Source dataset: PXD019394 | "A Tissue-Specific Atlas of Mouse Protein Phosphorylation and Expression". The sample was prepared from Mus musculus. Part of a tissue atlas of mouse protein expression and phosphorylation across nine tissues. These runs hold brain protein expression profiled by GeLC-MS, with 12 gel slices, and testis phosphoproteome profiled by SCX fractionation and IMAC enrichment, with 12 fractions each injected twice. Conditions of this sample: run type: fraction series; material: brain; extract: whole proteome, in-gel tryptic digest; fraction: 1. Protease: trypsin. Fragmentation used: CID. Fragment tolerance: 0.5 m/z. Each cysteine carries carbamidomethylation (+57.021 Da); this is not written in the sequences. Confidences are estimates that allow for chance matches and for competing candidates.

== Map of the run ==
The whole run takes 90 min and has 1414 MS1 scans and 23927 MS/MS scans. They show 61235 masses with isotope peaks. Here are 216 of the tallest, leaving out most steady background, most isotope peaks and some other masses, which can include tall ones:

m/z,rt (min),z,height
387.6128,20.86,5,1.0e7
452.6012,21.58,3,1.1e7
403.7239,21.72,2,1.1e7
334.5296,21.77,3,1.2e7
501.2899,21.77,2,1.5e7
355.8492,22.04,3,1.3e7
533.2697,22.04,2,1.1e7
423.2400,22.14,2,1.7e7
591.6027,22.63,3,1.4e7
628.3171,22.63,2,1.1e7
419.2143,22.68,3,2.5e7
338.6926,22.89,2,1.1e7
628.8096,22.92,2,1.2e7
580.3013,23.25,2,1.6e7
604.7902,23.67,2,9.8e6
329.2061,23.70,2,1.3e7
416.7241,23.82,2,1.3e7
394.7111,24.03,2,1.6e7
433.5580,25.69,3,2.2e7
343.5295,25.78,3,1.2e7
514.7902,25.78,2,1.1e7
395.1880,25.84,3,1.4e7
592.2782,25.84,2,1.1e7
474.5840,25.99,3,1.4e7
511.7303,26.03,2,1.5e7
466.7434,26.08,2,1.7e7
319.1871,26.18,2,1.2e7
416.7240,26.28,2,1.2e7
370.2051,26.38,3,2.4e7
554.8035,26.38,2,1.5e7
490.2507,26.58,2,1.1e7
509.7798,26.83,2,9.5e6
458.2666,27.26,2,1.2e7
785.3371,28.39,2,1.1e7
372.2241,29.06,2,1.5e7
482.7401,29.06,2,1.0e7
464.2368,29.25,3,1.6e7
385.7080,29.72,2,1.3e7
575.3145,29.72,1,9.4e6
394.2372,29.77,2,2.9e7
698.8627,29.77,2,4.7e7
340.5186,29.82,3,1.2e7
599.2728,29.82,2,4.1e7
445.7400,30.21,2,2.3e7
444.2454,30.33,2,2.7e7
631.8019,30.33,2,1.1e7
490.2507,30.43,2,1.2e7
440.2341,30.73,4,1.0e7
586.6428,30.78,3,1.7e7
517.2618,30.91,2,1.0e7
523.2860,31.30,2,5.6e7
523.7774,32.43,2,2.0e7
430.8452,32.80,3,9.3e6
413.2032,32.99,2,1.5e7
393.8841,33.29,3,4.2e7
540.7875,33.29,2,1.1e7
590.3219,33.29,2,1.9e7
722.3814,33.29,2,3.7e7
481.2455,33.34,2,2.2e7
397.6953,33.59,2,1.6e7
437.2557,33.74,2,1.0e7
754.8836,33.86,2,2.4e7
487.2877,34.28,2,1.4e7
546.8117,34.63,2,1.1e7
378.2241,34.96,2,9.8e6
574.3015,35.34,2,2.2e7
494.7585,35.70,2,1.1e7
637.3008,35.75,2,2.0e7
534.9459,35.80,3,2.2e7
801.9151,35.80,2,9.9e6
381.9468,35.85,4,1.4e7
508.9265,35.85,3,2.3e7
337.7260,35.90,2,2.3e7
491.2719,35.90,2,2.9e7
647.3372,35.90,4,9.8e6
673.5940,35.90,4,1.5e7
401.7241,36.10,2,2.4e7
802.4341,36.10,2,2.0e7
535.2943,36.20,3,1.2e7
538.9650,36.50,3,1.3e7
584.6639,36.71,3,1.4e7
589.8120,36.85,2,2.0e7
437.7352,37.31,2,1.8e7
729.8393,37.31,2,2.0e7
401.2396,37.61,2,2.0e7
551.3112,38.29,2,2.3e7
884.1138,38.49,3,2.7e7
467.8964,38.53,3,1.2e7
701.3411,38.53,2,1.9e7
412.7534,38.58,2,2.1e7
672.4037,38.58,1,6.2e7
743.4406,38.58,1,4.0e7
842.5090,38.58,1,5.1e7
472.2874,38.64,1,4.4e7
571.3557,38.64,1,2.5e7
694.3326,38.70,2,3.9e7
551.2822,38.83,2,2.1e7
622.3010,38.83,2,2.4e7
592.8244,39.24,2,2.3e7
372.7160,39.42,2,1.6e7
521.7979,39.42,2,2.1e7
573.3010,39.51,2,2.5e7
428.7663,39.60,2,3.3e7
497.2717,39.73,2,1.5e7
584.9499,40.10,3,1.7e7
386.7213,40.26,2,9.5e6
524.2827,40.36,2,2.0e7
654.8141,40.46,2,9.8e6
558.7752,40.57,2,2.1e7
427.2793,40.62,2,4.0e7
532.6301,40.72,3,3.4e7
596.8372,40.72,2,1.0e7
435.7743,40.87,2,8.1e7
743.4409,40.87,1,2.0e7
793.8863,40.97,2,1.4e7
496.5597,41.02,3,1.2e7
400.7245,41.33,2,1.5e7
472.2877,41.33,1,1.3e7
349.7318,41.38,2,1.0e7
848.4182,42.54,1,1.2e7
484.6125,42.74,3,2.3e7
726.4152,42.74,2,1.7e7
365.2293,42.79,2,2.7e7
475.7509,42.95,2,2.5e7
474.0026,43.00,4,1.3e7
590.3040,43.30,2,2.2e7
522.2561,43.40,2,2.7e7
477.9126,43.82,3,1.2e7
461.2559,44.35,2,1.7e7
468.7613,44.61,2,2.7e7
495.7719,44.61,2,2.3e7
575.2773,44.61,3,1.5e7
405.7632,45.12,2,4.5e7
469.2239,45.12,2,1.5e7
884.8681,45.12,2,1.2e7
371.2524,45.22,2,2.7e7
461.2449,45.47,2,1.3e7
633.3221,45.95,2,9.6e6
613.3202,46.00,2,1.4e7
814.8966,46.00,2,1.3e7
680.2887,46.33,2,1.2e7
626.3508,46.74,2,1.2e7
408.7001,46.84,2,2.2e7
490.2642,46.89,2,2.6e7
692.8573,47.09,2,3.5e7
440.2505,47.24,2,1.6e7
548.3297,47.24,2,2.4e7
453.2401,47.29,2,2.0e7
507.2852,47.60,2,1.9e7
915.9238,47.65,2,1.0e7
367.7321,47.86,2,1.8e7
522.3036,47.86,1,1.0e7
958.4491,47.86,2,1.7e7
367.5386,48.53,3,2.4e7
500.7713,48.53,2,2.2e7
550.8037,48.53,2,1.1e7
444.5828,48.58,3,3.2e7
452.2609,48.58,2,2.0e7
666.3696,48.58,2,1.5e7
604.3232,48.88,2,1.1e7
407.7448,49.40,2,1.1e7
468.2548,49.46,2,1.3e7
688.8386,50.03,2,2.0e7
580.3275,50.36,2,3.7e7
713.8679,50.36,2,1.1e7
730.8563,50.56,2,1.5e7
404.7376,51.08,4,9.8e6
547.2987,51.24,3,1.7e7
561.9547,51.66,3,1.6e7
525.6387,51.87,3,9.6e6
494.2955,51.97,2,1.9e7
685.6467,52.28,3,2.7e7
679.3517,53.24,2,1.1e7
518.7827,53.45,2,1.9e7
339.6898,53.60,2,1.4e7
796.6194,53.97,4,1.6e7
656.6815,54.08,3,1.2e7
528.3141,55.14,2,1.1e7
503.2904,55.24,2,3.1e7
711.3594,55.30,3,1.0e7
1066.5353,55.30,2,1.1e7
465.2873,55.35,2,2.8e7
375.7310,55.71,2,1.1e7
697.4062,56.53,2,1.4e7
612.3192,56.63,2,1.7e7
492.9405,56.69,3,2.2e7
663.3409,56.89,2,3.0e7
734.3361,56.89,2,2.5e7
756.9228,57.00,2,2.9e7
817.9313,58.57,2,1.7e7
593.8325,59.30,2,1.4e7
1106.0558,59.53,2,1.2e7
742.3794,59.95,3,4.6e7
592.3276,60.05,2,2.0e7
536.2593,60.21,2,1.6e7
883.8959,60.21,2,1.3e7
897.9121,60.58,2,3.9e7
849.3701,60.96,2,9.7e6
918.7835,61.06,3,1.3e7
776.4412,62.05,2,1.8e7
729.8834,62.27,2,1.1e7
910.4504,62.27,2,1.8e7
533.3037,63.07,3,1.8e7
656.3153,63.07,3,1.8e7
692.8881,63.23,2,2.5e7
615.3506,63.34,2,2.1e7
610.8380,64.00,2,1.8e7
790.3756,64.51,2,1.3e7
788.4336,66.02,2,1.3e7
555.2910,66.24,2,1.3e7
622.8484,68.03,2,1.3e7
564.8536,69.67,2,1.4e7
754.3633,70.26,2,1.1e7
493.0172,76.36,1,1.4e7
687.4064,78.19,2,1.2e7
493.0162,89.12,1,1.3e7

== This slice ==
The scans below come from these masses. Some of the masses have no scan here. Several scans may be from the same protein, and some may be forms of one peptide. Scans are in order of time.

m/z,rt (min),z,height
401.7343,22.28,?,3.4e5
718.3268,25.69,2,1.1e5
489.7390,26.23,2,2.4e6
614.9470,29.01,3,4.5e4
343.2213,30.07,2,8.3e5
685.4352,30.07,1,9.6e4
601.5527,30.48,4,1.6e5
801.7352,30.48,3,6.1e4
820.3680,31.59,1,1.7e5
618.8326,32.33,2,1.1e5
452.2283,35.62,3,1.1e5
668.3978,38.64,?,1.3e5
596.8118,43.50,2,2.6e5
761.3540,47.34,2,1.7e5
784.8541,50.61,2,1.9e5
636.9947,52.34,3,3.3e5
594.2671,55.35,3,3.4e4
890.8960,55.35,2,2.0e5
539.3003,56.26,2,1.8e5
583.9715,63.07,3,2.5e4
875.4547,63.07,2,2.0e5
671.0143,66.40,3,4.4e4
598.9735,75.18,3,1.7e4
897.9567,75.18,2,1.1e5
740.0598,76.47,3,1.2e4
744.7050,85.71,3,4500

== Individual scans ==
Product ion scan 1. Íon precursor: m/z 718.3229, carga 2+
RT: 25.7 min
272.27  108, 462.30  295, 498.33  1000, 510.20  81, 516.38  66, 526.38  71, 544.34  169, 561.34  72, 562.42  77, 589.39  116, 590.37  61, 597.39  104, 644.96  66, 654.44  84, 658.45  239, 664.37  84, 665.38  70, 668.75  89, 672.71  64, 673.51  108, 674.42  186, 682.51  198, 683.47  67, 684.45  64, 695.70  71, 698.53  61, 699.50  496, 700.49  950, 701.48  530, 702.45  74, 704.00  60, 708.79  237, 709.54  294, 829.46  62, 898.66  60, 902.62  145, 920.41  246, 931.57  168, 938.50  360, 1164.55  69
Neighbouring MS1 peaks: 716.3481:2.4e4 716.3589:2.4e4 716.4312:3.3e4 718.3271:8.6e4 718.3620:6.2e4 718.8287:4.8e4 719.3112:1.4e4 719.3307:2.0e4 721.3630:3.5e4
Fragment assignments: y2 at 272.27, y4 at 498.33, y5 at 597.39, b6 at 665.38, precursor-H2O²⁺ at 709.54, b9-H2O at 920.41, y8 at 931.57, b9 at 938.50, b11 at 1164.55
Suggested sequence: TSSTQCSSVPEPR - high, 90%
Protein: CUB and sushi domain-containing protein 3 (Csmd3, Q80T79)

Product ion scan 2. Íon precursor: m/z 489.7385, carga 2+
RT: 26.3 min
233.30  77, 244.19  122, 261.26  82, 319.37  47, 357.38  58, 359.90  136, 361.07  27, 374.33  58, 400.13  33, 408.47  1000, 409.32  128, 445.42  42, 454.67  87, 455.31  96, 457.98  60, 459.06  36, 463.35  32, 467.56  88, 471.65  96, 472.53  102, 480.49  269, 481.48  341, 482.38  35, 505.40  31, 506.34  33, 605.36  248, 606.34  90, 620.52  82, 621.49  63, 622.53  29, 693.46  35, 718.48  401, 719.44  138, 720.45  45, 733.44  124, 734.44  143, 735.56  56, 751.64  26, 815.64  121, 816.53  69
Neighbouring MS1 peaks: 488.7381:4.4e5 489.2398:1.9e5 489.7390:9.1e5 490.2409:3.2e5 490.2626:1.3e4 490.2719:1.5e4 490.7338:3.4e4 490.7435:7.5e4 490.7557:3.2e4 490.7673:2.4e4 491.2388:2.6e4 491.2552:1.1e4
Fragment assignments: a2 at 233.30, y2 at 244.19, b2 at 261.26, y6²⁺ at 359.90, b3 at 374.33, y7²⁺ at 408.47, y4 at 445.42, a4 at 506.34, y5 at 605.36, y5 13C at 606.34, y6 at 718.48, y6 13C at 719.44, y7 at 815.64, y7 13C at 816.53
Suggested sequence: YPICNSPK - moderate, 75%; or [Acetyl]-MADFLPSR - very low, 15%
The fragments do not clearly separate these candidates.

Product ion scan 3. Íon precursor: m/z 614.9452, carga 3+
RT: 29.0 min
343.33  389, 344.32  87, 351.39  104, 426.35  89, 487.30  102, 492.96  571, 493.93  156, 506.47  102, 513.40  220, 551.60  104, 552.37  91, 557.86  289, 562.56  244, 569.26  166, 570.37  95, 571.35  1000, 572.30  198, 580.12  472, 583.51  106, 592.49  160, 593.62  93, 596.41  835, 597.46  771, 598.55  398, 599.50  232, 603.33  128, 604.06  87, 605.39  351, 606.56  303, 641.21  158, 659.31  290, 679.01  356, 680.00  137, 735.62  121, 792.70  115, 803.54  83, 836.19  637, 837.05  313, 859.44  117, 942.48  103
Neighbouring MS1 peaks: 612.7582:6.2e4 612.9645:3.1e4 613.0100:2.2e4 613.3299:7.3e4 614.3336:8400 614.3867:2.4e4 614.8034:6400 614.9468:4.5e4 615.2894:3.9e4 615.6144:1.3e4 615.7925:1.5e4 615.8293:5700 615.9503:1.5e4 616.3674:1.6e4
Fragment assignments: y6²⁺ at 351.39, b5 at 487.30, y9²⁺ at 492.96, y15³⁺ at 557.86, y5 at 604.06, y12²⁺ at 679.01, y13²⁺ at 735.62, y14²⁺ at 792.70, y15²⁺ at 836.19, b8 at 859.44
Suggested sequence: TASNLCPDPGEPEN[Deamidated]GKR - moderate, 80%
Protein: CUB and sushi domain-containing protein 3 (Csmd3, Q80T79), if the peptide is right

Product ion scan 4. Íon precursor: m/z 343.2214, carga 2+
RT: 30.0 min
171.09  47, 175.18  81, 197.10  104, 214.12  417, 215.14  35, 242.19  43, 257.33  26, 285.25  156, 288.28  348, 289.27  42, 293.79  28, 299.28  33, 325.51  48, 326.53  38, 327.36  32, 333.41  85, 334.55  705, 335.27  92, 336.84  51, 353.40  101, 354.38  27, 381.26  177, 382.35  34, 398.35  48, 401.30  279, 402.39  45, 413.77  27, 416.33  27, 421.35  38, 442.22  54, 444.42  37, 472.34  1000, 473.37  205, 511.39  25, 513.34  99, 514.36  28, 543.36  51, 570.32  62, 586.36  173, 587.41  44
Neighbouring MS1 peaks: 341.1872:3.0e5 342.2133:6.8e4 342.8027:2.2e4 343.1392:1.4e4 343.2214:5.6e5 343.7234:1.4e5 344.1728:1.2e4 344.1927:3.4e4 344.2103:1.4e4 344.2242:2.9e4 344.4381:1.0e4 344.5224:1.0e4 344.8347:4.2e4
Fragment assignments: y1 at 175.18, b3-NH3 at 197.10, b3 at 214.12, b4 at 285.25, y2 at 288.28, precursor-H2O²⁺ at 334.55, b5 at 398.35, y3 at 401.30, y3 13C at 402.39, y4 at 472.34, y4 13C at 473.37, b6 at 511.39, y5 at 543.36
Suggested sequence: AAAALLR - very high, 99%
Protein: Glutaredoxin-related protein 5, mitochondrial (Glrx5, Q80Y14)

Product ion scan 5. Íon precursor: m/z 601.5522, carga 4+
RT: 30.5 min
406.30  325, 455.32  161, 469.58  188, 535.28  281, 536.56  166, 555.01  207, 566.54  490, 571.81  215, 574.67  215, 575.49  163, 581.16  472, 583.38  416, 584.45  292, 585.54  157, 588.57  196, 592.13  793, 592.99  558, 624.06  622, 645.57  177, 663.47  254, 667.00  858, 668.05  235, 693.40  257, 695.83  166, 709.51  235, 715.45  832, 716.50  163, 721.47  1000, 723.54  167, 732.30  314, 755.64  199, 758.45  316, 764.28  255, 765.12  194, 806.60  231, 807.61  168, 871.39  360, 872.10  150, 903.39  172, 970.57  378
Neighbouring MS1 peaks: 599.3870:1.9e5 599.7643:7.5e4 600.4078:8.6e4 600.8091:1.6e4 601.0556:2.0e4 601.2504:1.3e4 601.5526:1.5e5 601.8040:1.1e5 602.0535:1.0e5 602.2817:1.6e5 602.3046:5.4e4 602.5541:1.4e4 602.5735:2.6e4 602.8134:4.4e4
Fragment assignments: y4 at 406.30, y5 at 535.28, b15³⁺ at 581.16, b16³⁺ at 624.06, y6 at 663.47, b17³⁺ at 667.00, y19³⁺ at 721.47, y13²⁺ at 755.64, y20³⁺ at 764.28, b14²⁺ at 806.60, b15²⁺ at 871.39, y16²⁺ at 903.39
Suggested sequence: LEEVKPVVEVHHQSEQESSGR - very high, 98%
Protein: Dystonin (Dst, S4R1P5)

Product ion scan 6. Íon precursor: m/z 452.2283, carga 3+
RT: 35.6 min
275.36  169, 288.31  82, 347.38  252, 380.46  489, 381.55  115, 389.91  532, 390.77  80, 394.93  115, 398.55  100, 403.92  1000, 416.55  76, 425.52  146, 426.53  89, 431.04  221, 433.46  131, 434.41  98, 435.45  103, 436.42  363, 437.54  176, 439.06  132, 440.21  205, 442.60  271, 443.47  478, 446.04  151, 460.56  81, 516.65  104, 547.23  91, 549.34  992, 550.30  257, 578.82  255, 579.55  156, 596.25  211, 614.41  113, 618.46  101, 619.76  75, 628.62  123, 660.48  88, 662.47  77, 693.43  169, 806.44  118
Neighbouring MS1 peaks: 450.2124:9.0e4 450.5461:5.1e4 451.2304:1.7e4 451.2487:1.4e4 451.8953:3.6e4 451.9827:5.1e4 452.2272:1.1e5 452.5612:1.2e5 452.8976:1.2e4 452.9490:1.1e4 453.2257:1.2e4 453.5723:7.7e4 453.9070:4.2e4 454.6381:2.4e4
Fragment assignments: y4²⁺ at 275.36, b6²⁺ at 347.38, y6²⁺ at 380.46, b7-H2O²⁺ at 394.93, b7²⁺ at 403.92, y3 at 436.42, b8²⁺ at 460.56, y4 at 549.34, y4 13C at 550.30, b5 at 596.25, y5 at 662.47, b6 at 693.43, b7 at 806.44
Suggested sequence: LSHEEPLLCEK - high, 90%
Protein: CUB and sushi domain-containing protein 3 (Csmd3, Q80T79)

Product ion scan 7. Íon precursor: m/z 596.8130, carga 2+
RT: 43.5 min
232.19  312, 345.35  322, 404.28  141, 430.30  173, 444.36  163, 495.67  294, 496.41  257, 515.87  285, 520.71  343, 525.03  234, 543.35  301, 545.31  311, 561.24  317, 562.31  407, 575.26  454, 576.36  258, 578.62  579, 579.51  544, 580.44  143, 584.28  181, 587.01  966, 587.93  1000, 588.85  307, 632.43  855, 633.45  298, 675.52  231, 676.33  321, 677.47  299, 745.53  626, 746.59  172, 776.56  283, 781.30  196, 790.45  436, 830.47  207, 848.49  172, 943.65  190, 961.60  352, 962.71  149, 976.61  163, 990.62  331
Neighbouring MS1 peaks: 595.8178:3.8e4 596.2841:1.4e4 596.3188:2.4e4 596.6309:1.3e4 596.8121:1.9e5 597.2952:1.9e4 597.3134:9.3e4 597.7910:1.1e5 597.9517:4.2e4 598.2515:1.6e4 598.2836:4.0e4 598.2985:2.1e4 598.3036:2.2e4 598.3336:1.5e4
Fragment assignments: y2 or b3 at 232.19, y3 at 345.35, b5-H2O at 430.30, y4 at 444.36, y10-H2O²⁺ at 515.87, y10²⁺ at 525.03, b6-H2O at 543.35, y5 at 545.31, b6 at 561.24, precursor-H2O²⁺ at 587.93, y6 at 632.43, y6 13C at 633.45, y7 at 745.53, y7 13C at 746.59, b9-H2O at 830.47, b9 at 848.49, y9-H2O or b10-H2O at 943.65, y9 at 961.60, y9 13C at 962.71
Suggested sequence: SGSSEISTVIGR - very high, 99%
Protein: CUB and sushi domain-containing protein 3 (Csmd3, Q80T79)

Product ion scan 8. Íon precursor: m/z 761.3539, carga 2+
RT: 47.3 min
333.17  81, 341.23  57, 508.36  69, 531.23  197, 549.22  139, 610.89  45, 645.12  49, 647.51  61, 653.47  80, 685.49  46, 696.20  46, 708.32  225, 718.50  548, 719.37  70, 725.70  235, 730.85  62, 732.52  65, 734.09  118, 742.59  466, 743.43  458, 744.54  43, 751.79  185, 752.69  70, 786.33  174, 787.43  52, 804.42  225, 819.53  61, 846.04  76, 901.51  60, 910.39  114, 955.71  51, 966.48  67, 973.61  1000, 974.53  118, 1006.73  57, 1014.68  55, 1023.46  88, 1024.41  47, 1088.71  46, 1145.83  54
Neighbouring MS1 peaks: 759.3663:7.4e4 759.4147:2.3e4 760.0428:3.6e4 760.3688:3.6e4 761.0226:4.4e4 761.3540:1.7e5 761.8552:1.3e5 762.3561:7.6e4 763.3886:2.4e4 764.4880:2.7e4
Fragment assignments: y4 at 508.36, b5-H2O at 531.23, b5 at 549.22, y12²⁺ at 653.47, y6 at 718.50, y6 13C at 719.37, b8-H2O at 786.33, b8-H2O 13C at 787.43, b8 at 804.42, y7 at 819.53, b9 at 901.51, y9-H2O at 955.71, y9 at 973.61, y9 13C at 974.53, y10 at 1088.71
Suggested sequence: ESCGDPGTPLYGIR - very high, 99%
Protein: CUB and sushi domain-containing protein 3 (Csmd3, Q80T79)

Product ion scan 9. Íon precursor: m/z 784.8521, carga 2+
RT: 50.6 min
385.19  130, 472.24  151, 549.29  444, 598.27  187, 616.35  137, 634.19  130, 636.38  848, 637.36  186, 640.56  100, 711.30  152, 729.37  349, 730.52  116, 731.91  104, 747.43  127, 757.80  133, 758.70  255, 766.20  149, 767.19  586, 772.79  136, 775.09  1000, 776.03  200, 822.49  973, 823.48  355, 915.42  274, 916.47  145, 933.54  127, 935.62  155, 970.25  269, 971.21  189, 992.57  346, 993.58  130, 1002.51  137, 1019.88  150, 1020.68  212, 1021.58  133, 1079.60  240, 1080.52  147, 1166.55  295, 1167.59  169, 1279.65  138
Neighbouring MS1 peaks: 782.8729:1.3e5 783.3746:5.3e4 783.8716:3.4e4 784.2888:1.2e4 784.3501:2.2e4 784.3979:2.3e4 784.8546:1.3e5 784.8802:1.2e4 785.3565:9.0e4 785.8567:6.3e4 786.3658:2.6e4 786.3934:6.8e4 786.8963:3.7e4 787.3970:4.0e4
Fragment assignments: b3-H2O at 385.19, b4-H2O at 472.24, y5 at 549.29, b6-H2O at 616.35, b6 at 634.19, y6 at 636.38, y6 13C at 637.36, y12²⁺ at 640.56, b7-H2O at 729.37, b7-H2O 13C at 730.52, b7 at 747.43, y7 at 822.49, y7 13C at 823.48, b8-H2O at 915.42, b8-H2O 13C at 916.47, b8 at 933.54, y8 at 935.62, y9 at 992.57, y9 13C at 993.58, b9-H2O at 1002.51, y10 at 1079.60, y10 13C at 1080.52, y11 at 1166.55, y11 13C at 1167.59, y12 at 1279.65
Suggested sequence: ECLSSGLWSGSETR - very high, 99%
Protein: CUB and sushi domain-containing protein 3 (Csmd3, Q80T79)

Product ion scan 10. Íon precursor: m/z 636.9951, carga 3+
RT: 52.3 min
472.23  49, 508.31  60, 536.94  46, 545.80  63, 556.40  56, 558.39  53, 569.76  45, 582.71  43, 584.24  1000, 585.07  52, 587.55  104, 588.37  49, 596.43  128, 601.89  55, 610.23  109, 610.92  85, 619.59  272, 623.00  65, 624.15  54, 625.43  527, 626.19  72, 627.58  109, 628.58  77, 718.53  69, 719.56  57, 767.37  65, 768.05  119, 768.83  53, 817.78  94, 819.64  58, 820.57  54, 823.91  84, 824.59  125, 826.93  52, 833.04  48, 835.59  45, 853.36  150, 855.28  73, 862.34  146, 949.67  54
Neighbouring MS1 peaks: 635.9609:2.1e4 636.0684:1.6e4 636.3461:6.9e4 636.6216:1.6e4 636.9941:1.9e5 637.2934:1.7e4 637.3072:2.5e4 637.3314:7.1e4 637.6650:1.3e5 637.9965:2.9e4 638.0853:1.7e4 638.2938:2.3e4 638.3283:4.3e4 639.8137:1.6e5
Fragment assignments: -
Suggested sequence: no reliable match

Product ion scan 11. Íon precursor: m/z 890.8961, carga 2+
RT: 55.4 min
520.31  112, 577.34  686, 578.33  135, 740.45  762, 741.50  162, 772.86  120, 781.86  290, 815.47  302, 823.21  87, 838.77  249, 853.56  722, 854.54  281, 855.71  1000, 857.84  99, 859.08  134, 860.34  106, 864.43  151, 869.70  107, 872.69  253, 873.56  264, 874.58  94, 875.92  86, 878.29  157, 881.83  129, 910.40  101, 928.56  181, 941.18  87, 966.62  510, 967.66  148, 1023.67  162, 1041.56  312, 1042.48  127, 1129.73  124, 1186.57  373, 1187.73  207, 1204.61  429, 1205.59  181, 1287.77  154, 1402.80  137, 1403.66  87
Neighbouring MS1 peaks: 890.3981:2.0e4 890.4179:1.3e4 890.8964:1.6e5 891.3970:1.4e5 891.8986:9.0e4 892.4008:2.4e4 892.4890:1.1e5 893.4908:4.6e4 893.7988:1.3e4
Fragment assignments: y4 at 520.31, y5 at 577.34, y5 13C at 578.33, y6 at 740.45, y6 13C at 741.50, b7 at 815.47, y7 at 853.56, y7 13C at 854.54, precursor-H2O²⁺ at 881.83, b8-H2O at 910.40, b8 at 928.56, y8 at 966.62, y8 13C at 967.66, b9-H2O at 1023.67, b9 at 1041.56, b9 13C at 1042.48, y9 at 1129.73, y10 at 1186.57, y10 13C at 1187.73, b10 at 1204.61, b10 13C at 1205.59, y11 at 1287.77, y12 at 1402.80, y12 13C at 1403.66
Suggested sequence: FACDTGYILYGSEER - very high, 99%
Protein: CUB and sushi domain-containing protein 3 (Csmd3, Q80T79)

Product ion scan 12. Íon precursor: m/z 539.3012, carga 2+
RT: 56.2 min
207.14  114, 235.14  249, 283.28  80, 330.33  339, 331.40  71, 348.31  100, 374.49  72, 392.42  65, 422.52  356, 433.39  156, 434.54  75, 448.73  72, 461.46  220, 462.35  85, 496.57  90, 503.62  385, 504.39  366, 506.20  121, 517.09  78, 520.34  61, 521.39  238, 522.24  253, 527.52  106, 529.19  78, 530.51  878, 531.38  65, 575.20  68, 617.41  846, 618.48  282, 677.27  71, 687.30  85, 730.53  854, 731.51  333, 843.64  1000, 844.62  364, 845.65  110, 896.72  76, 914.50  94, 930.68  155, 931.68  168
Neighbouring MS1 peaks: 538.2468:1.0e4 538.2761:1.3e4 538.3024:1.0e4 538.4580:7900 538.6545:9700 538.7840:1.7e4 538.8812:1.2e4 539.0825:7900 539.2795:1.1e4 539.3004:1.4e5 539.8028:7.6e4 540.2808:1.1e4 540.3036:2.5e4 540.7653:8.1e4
Fragment assignments: a2 at 207.14, b2 at 235.14, b3-H2O at 330.33, b3 at 348.31, y4 at 374.49, y8²⁺ at 422.52, a4 at 433.39, b4 at 461.46, b4 13C at 462.35, precursor-H2O²⁺ at 530.51, y6 at 617.41, y6 13C at 618.48, y7 at 730.53, y7 13C at 731.51, y8 at 843.64, y8 13C at 844.62, b9-NH3 at 914.50, y9 at 930.68, b9 at 931.68
Suggested sequence: FSLLNEGGIK - very high, 99%
Protein: CUB and sushi domain-containing protein 3 (Csmd3, Q80T79)

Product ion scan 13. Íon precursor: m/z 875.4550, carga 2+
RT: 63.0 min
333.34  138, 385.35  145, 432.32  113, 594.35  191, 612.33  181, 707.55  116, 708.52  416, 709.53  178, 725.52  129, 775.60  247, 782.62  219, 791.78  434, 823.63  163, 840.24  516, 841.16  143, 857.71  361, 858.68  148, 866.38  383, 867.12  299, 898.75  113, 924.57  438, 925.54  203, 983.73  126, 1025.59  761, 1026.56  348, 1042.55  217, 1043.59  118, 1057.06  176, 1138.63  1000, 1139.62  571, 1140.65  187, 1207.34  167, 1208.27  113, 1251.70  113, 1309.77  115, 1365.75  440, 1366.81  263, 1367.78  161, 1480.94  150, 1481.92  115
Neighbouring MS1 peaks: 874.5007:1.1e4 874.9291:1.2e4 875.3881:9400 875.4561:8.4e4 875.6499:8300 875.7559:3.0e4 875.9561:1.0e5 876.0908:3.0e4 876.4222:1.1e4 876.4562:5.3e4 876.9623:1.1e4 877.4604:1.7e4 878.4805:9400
Fragment assignments: y3 at 333.34, b4 at 385.35, y4 at 432.32, b7-H2O at 594.35, b7 at 612.33, y6 at 708.52, y6 13C at 709.53, b8 at 725.52, y15-H2O²⁺ at 782.62, y15²⁺ at 791.78, y7 at 823.63, y16²⁺ at 840.24, precursor-H2O²⁺ at 866.38, y8 at 924.57, y8 13C at 925.54, y9 at 1025.59, y9 13C at 1026.56, b11 at 1042.55, b11 13C at 1043.59, y10 at 1138.63, y10 13C at 1139.62, y11 at 1251.70, y13 at 1365.75, y13 13C at 1366.81, y14 at 1480.94, y14 13C at 1481.92
Suggested sequence: APTN[Deamidated]GGILTTDYLVGTR - high, 95%
Protein: CUB and sushi domain-containing protein 3 (Csmd3, Q80T79)

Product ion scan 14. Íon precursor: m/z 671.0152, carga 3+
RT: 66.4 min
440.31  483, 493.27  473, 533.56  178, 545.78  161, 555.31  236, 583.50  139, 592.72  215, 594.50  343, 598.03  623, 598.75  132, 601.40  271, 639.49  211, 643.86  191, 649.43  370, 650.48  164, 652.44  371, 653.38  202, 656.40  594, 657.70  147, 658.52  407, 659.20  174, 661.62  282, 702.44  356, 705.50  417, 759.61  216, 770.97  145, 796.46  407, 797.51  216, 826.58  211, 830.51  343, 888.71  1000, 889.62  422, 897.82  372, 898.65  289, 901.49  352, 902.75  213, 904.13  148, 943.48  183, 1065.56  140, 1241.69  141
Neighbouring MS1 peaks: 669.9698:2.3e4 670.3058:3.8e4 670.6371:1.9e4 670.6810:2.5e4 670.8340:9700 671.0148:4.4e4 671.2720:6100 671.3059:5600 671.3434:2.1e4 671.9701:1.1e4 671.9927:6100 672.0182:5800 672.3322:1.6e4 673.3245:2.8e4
Fragment assignments: y4 at 493.27, b12²⁺ at 592.72, b6 at 601.40, y5 at 656.40, y13²⁺ at 705.50, b15²⁺ at 759.61, y7 or y15²⁺ at 826.58, b13 at 1241.69
Suggested sequence: LTGSELPSTINAGLYGNFR at M+1 - high, 90%
Protein: CUB and sushi domain-containing protein 3 (Csmd3, Q80T79)

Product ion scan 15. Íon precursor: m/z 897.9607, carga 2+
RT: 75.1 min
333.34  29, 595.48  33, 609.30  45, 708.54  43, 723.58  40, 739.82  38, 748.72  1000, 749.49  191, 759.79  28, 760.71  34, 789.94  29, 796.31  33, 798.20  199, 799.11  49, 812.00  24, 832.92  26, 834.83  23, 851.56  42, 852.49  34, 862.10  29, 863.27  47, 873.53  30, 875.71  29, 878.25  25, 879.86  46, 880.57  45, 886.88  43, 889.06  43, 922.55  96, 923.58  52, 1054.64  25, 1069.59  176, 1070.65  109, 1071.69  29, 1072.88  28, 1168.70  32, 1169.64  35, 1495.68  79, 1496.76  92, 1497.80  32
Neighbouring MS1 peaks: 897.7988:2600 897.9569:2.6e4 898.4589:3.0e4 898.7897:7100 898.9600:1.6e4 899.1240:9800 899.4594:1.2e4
Fragment assignments: y2 at 333.34, b7-H2O at 708.54, y5 at 723.58, y12²⁺ at 748.72, y13²⁺ at 798.20, y6 at 851.56, b8 at 873.53, precursor-H2O²⁺ at 889.06, y7 at 922.55, y7 13C at 923.58, b10-H2O at 1054.64, y8 at 1069.59, y8 13C at 1070.65, b11-NH3 at 1169.64, y12 at 1495.68, y12 13C at 1496.76
Suggested sequence: LSVPDDVFAQNYIWK - very high, 99%
Protein: CUB and sushi domain-containing protein 3 (Csmd3, Q80T79)

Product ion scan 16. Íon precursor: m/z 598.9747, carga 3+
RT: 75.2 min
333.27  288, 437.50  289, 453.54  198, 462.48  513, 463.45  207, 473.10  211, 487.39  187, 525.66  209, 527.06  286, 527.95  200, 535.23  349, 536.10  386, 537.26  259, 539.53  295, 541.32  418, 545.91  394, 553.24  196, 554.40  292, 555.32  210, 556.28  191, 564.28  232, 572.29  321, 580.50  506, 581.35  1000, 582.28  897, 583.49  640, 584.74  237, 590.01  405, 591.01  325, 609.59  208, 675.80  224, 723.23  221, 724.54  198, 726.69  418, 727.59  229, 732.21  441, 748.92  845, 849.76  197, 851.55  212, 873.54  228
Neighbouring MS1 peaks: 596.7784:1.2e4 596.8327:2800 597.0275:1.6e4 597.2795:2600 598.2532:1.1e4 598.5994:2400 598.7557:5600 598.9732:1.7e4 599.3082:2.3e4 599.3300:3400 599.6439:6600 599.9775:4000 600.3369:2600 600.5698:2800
Same neutral mass as scan 15, at another charge and at about the same time. The peaks in common include that scan's b8, y2 and y6.
Fragment assignments: y2 at 333.27, b8²⁺ at 437.50, b9²⁺ at 473.10, y8²⁺ at 535.23, y9²⁺ or b11-H2O²⁺ at 584.74, y4 at 609.59, b12²⁺ at 675.80, b13-H2O²⁺ or y5 at 723.23, b13²⁺ at 732.21, y6 at 851.55, b8 at 873.54
Suggested sequence: LSVPDDVFAQNYIWK - high, 90%
Protein: CUB and sushi domain-containing protein 3 (Csmd3, Q80T79)

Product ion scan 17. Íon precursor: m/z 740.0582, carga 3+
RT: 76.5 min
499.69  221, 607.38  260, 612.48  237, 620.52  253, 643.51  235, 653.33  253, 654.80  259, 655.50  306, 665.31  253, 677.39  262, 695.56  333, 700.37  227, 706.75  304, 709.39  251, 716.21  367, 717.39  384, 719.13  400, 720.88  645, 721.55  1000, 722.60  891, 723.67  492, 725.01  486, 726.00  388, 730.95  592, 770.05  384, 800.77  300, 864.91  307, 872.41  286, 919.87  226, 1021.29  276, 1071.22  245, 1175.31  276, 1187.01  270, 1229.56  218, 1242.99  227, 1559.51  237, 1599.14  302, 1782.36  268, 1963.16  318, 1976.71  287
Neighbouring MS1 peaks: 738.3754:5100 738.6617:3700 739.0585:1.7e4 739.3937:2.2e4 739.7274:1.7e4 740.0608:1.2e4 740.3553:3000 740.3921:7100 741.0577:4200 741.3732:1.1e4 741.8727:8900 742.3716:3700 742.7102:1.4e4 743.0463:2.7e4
Fragment assignments: -
Suggested sequence: no reliable match

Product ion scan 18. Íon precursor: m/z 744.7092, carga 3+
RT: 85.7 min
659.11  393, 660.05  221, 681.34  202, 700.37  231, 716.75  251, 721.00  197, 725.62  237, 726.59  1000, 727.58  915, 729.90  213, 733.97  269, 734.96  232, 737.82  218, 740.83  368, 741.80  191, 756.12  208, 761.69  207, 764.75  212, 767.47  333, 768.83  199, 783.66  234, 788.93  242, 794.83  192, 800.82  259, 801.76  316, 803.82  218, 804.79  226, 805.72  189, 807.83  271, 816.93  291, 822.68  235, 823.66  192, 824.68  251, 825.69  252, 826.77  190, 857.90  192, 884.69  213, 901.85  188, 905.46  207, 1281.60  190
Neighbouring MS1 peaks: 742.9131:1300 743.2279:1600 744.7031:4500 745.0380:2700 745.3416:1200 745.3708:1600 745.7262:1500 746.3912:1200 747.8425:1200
Fragment assignments: -
Suggested sequence: no confident match

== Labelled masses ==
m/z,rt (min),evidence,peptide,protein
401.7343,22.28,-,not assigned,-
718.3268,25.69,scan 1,TSSTQCSSVPEPR,Csmd3
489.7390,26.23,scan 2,YPICNSPK (uncertain),-
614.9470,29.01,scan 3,TASNLCPDPGEPEN[Deamidated]GKR (uncertain),"Csmd3, if the peptide is right"
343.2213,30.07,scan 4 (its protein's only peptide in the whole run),AAAALLR,Glrx5 (rests on one peptide)
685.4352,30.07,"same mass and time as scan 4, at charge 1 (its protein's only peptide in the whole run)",AAAALLR,Glrx5 (rests on one peptide)
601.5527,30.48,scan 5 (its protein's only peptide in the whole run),LEEVKPVVEVHHQSEQESSGR,Dst (rests on one peptide)
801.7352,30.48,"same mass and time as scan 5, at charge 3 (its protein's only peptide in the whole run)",LEEVKPVVEVHHQSEQESSGR,Dst (rests on one peptide)
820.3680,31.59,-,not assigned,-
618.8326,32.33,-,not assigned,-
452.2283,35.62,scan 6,LSHEEPLLCEK,Csmd3
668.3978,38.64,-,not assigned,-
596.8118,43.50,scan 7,SGSSEISTVIGR,Csmd3
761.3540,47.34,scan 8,ESCGDPGTPLYGIR,Csmd3
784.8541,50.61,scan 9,ECLSSGLWSGSETR,Csmd3
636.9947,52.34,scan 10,not assigned,-
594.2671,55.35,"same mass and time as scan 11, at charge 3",FACDTGYILYGSEER,Csmd3
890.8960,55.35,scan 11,FACDTGYILYGSEER,Csmd3
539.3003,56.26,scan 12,FSLLNEGGIK,Csmd3
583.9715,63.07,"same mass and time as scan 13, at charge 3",APTN[Deamidated]GGILTTDYLVGTR,Csmd3
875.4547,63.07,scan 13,APTN[Deamidated]GGILTTDYLVGTR,Csmd3
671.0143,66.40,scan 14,LTGSELPSTINAGLYGNFR at M+1,Csmd3
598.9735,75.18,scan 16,LSVPDDVFAQNYIWK,Csmd3
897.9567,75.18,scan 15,LSVPDDVFAQNYIWK,Csmd3
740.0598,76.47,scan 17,not assigned,-
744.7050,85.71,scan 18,not assigned,-

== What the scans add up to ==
- Scans 1, 6, 7, 8, 9, 11, 12, 13, 14, 15 and 16: 10 peptides of CUB and sushi domain-containing protein 3 (Csmd3, Q80T79). These scans cover residues 471-480, 662-675, 1042-1052, 1136-1154, 1873-1885, 2169-2180, 2637-2653, 2798-2811, 3080-3094 and 3488-3502 of its 3707 residues. Scan 3 may belong here too.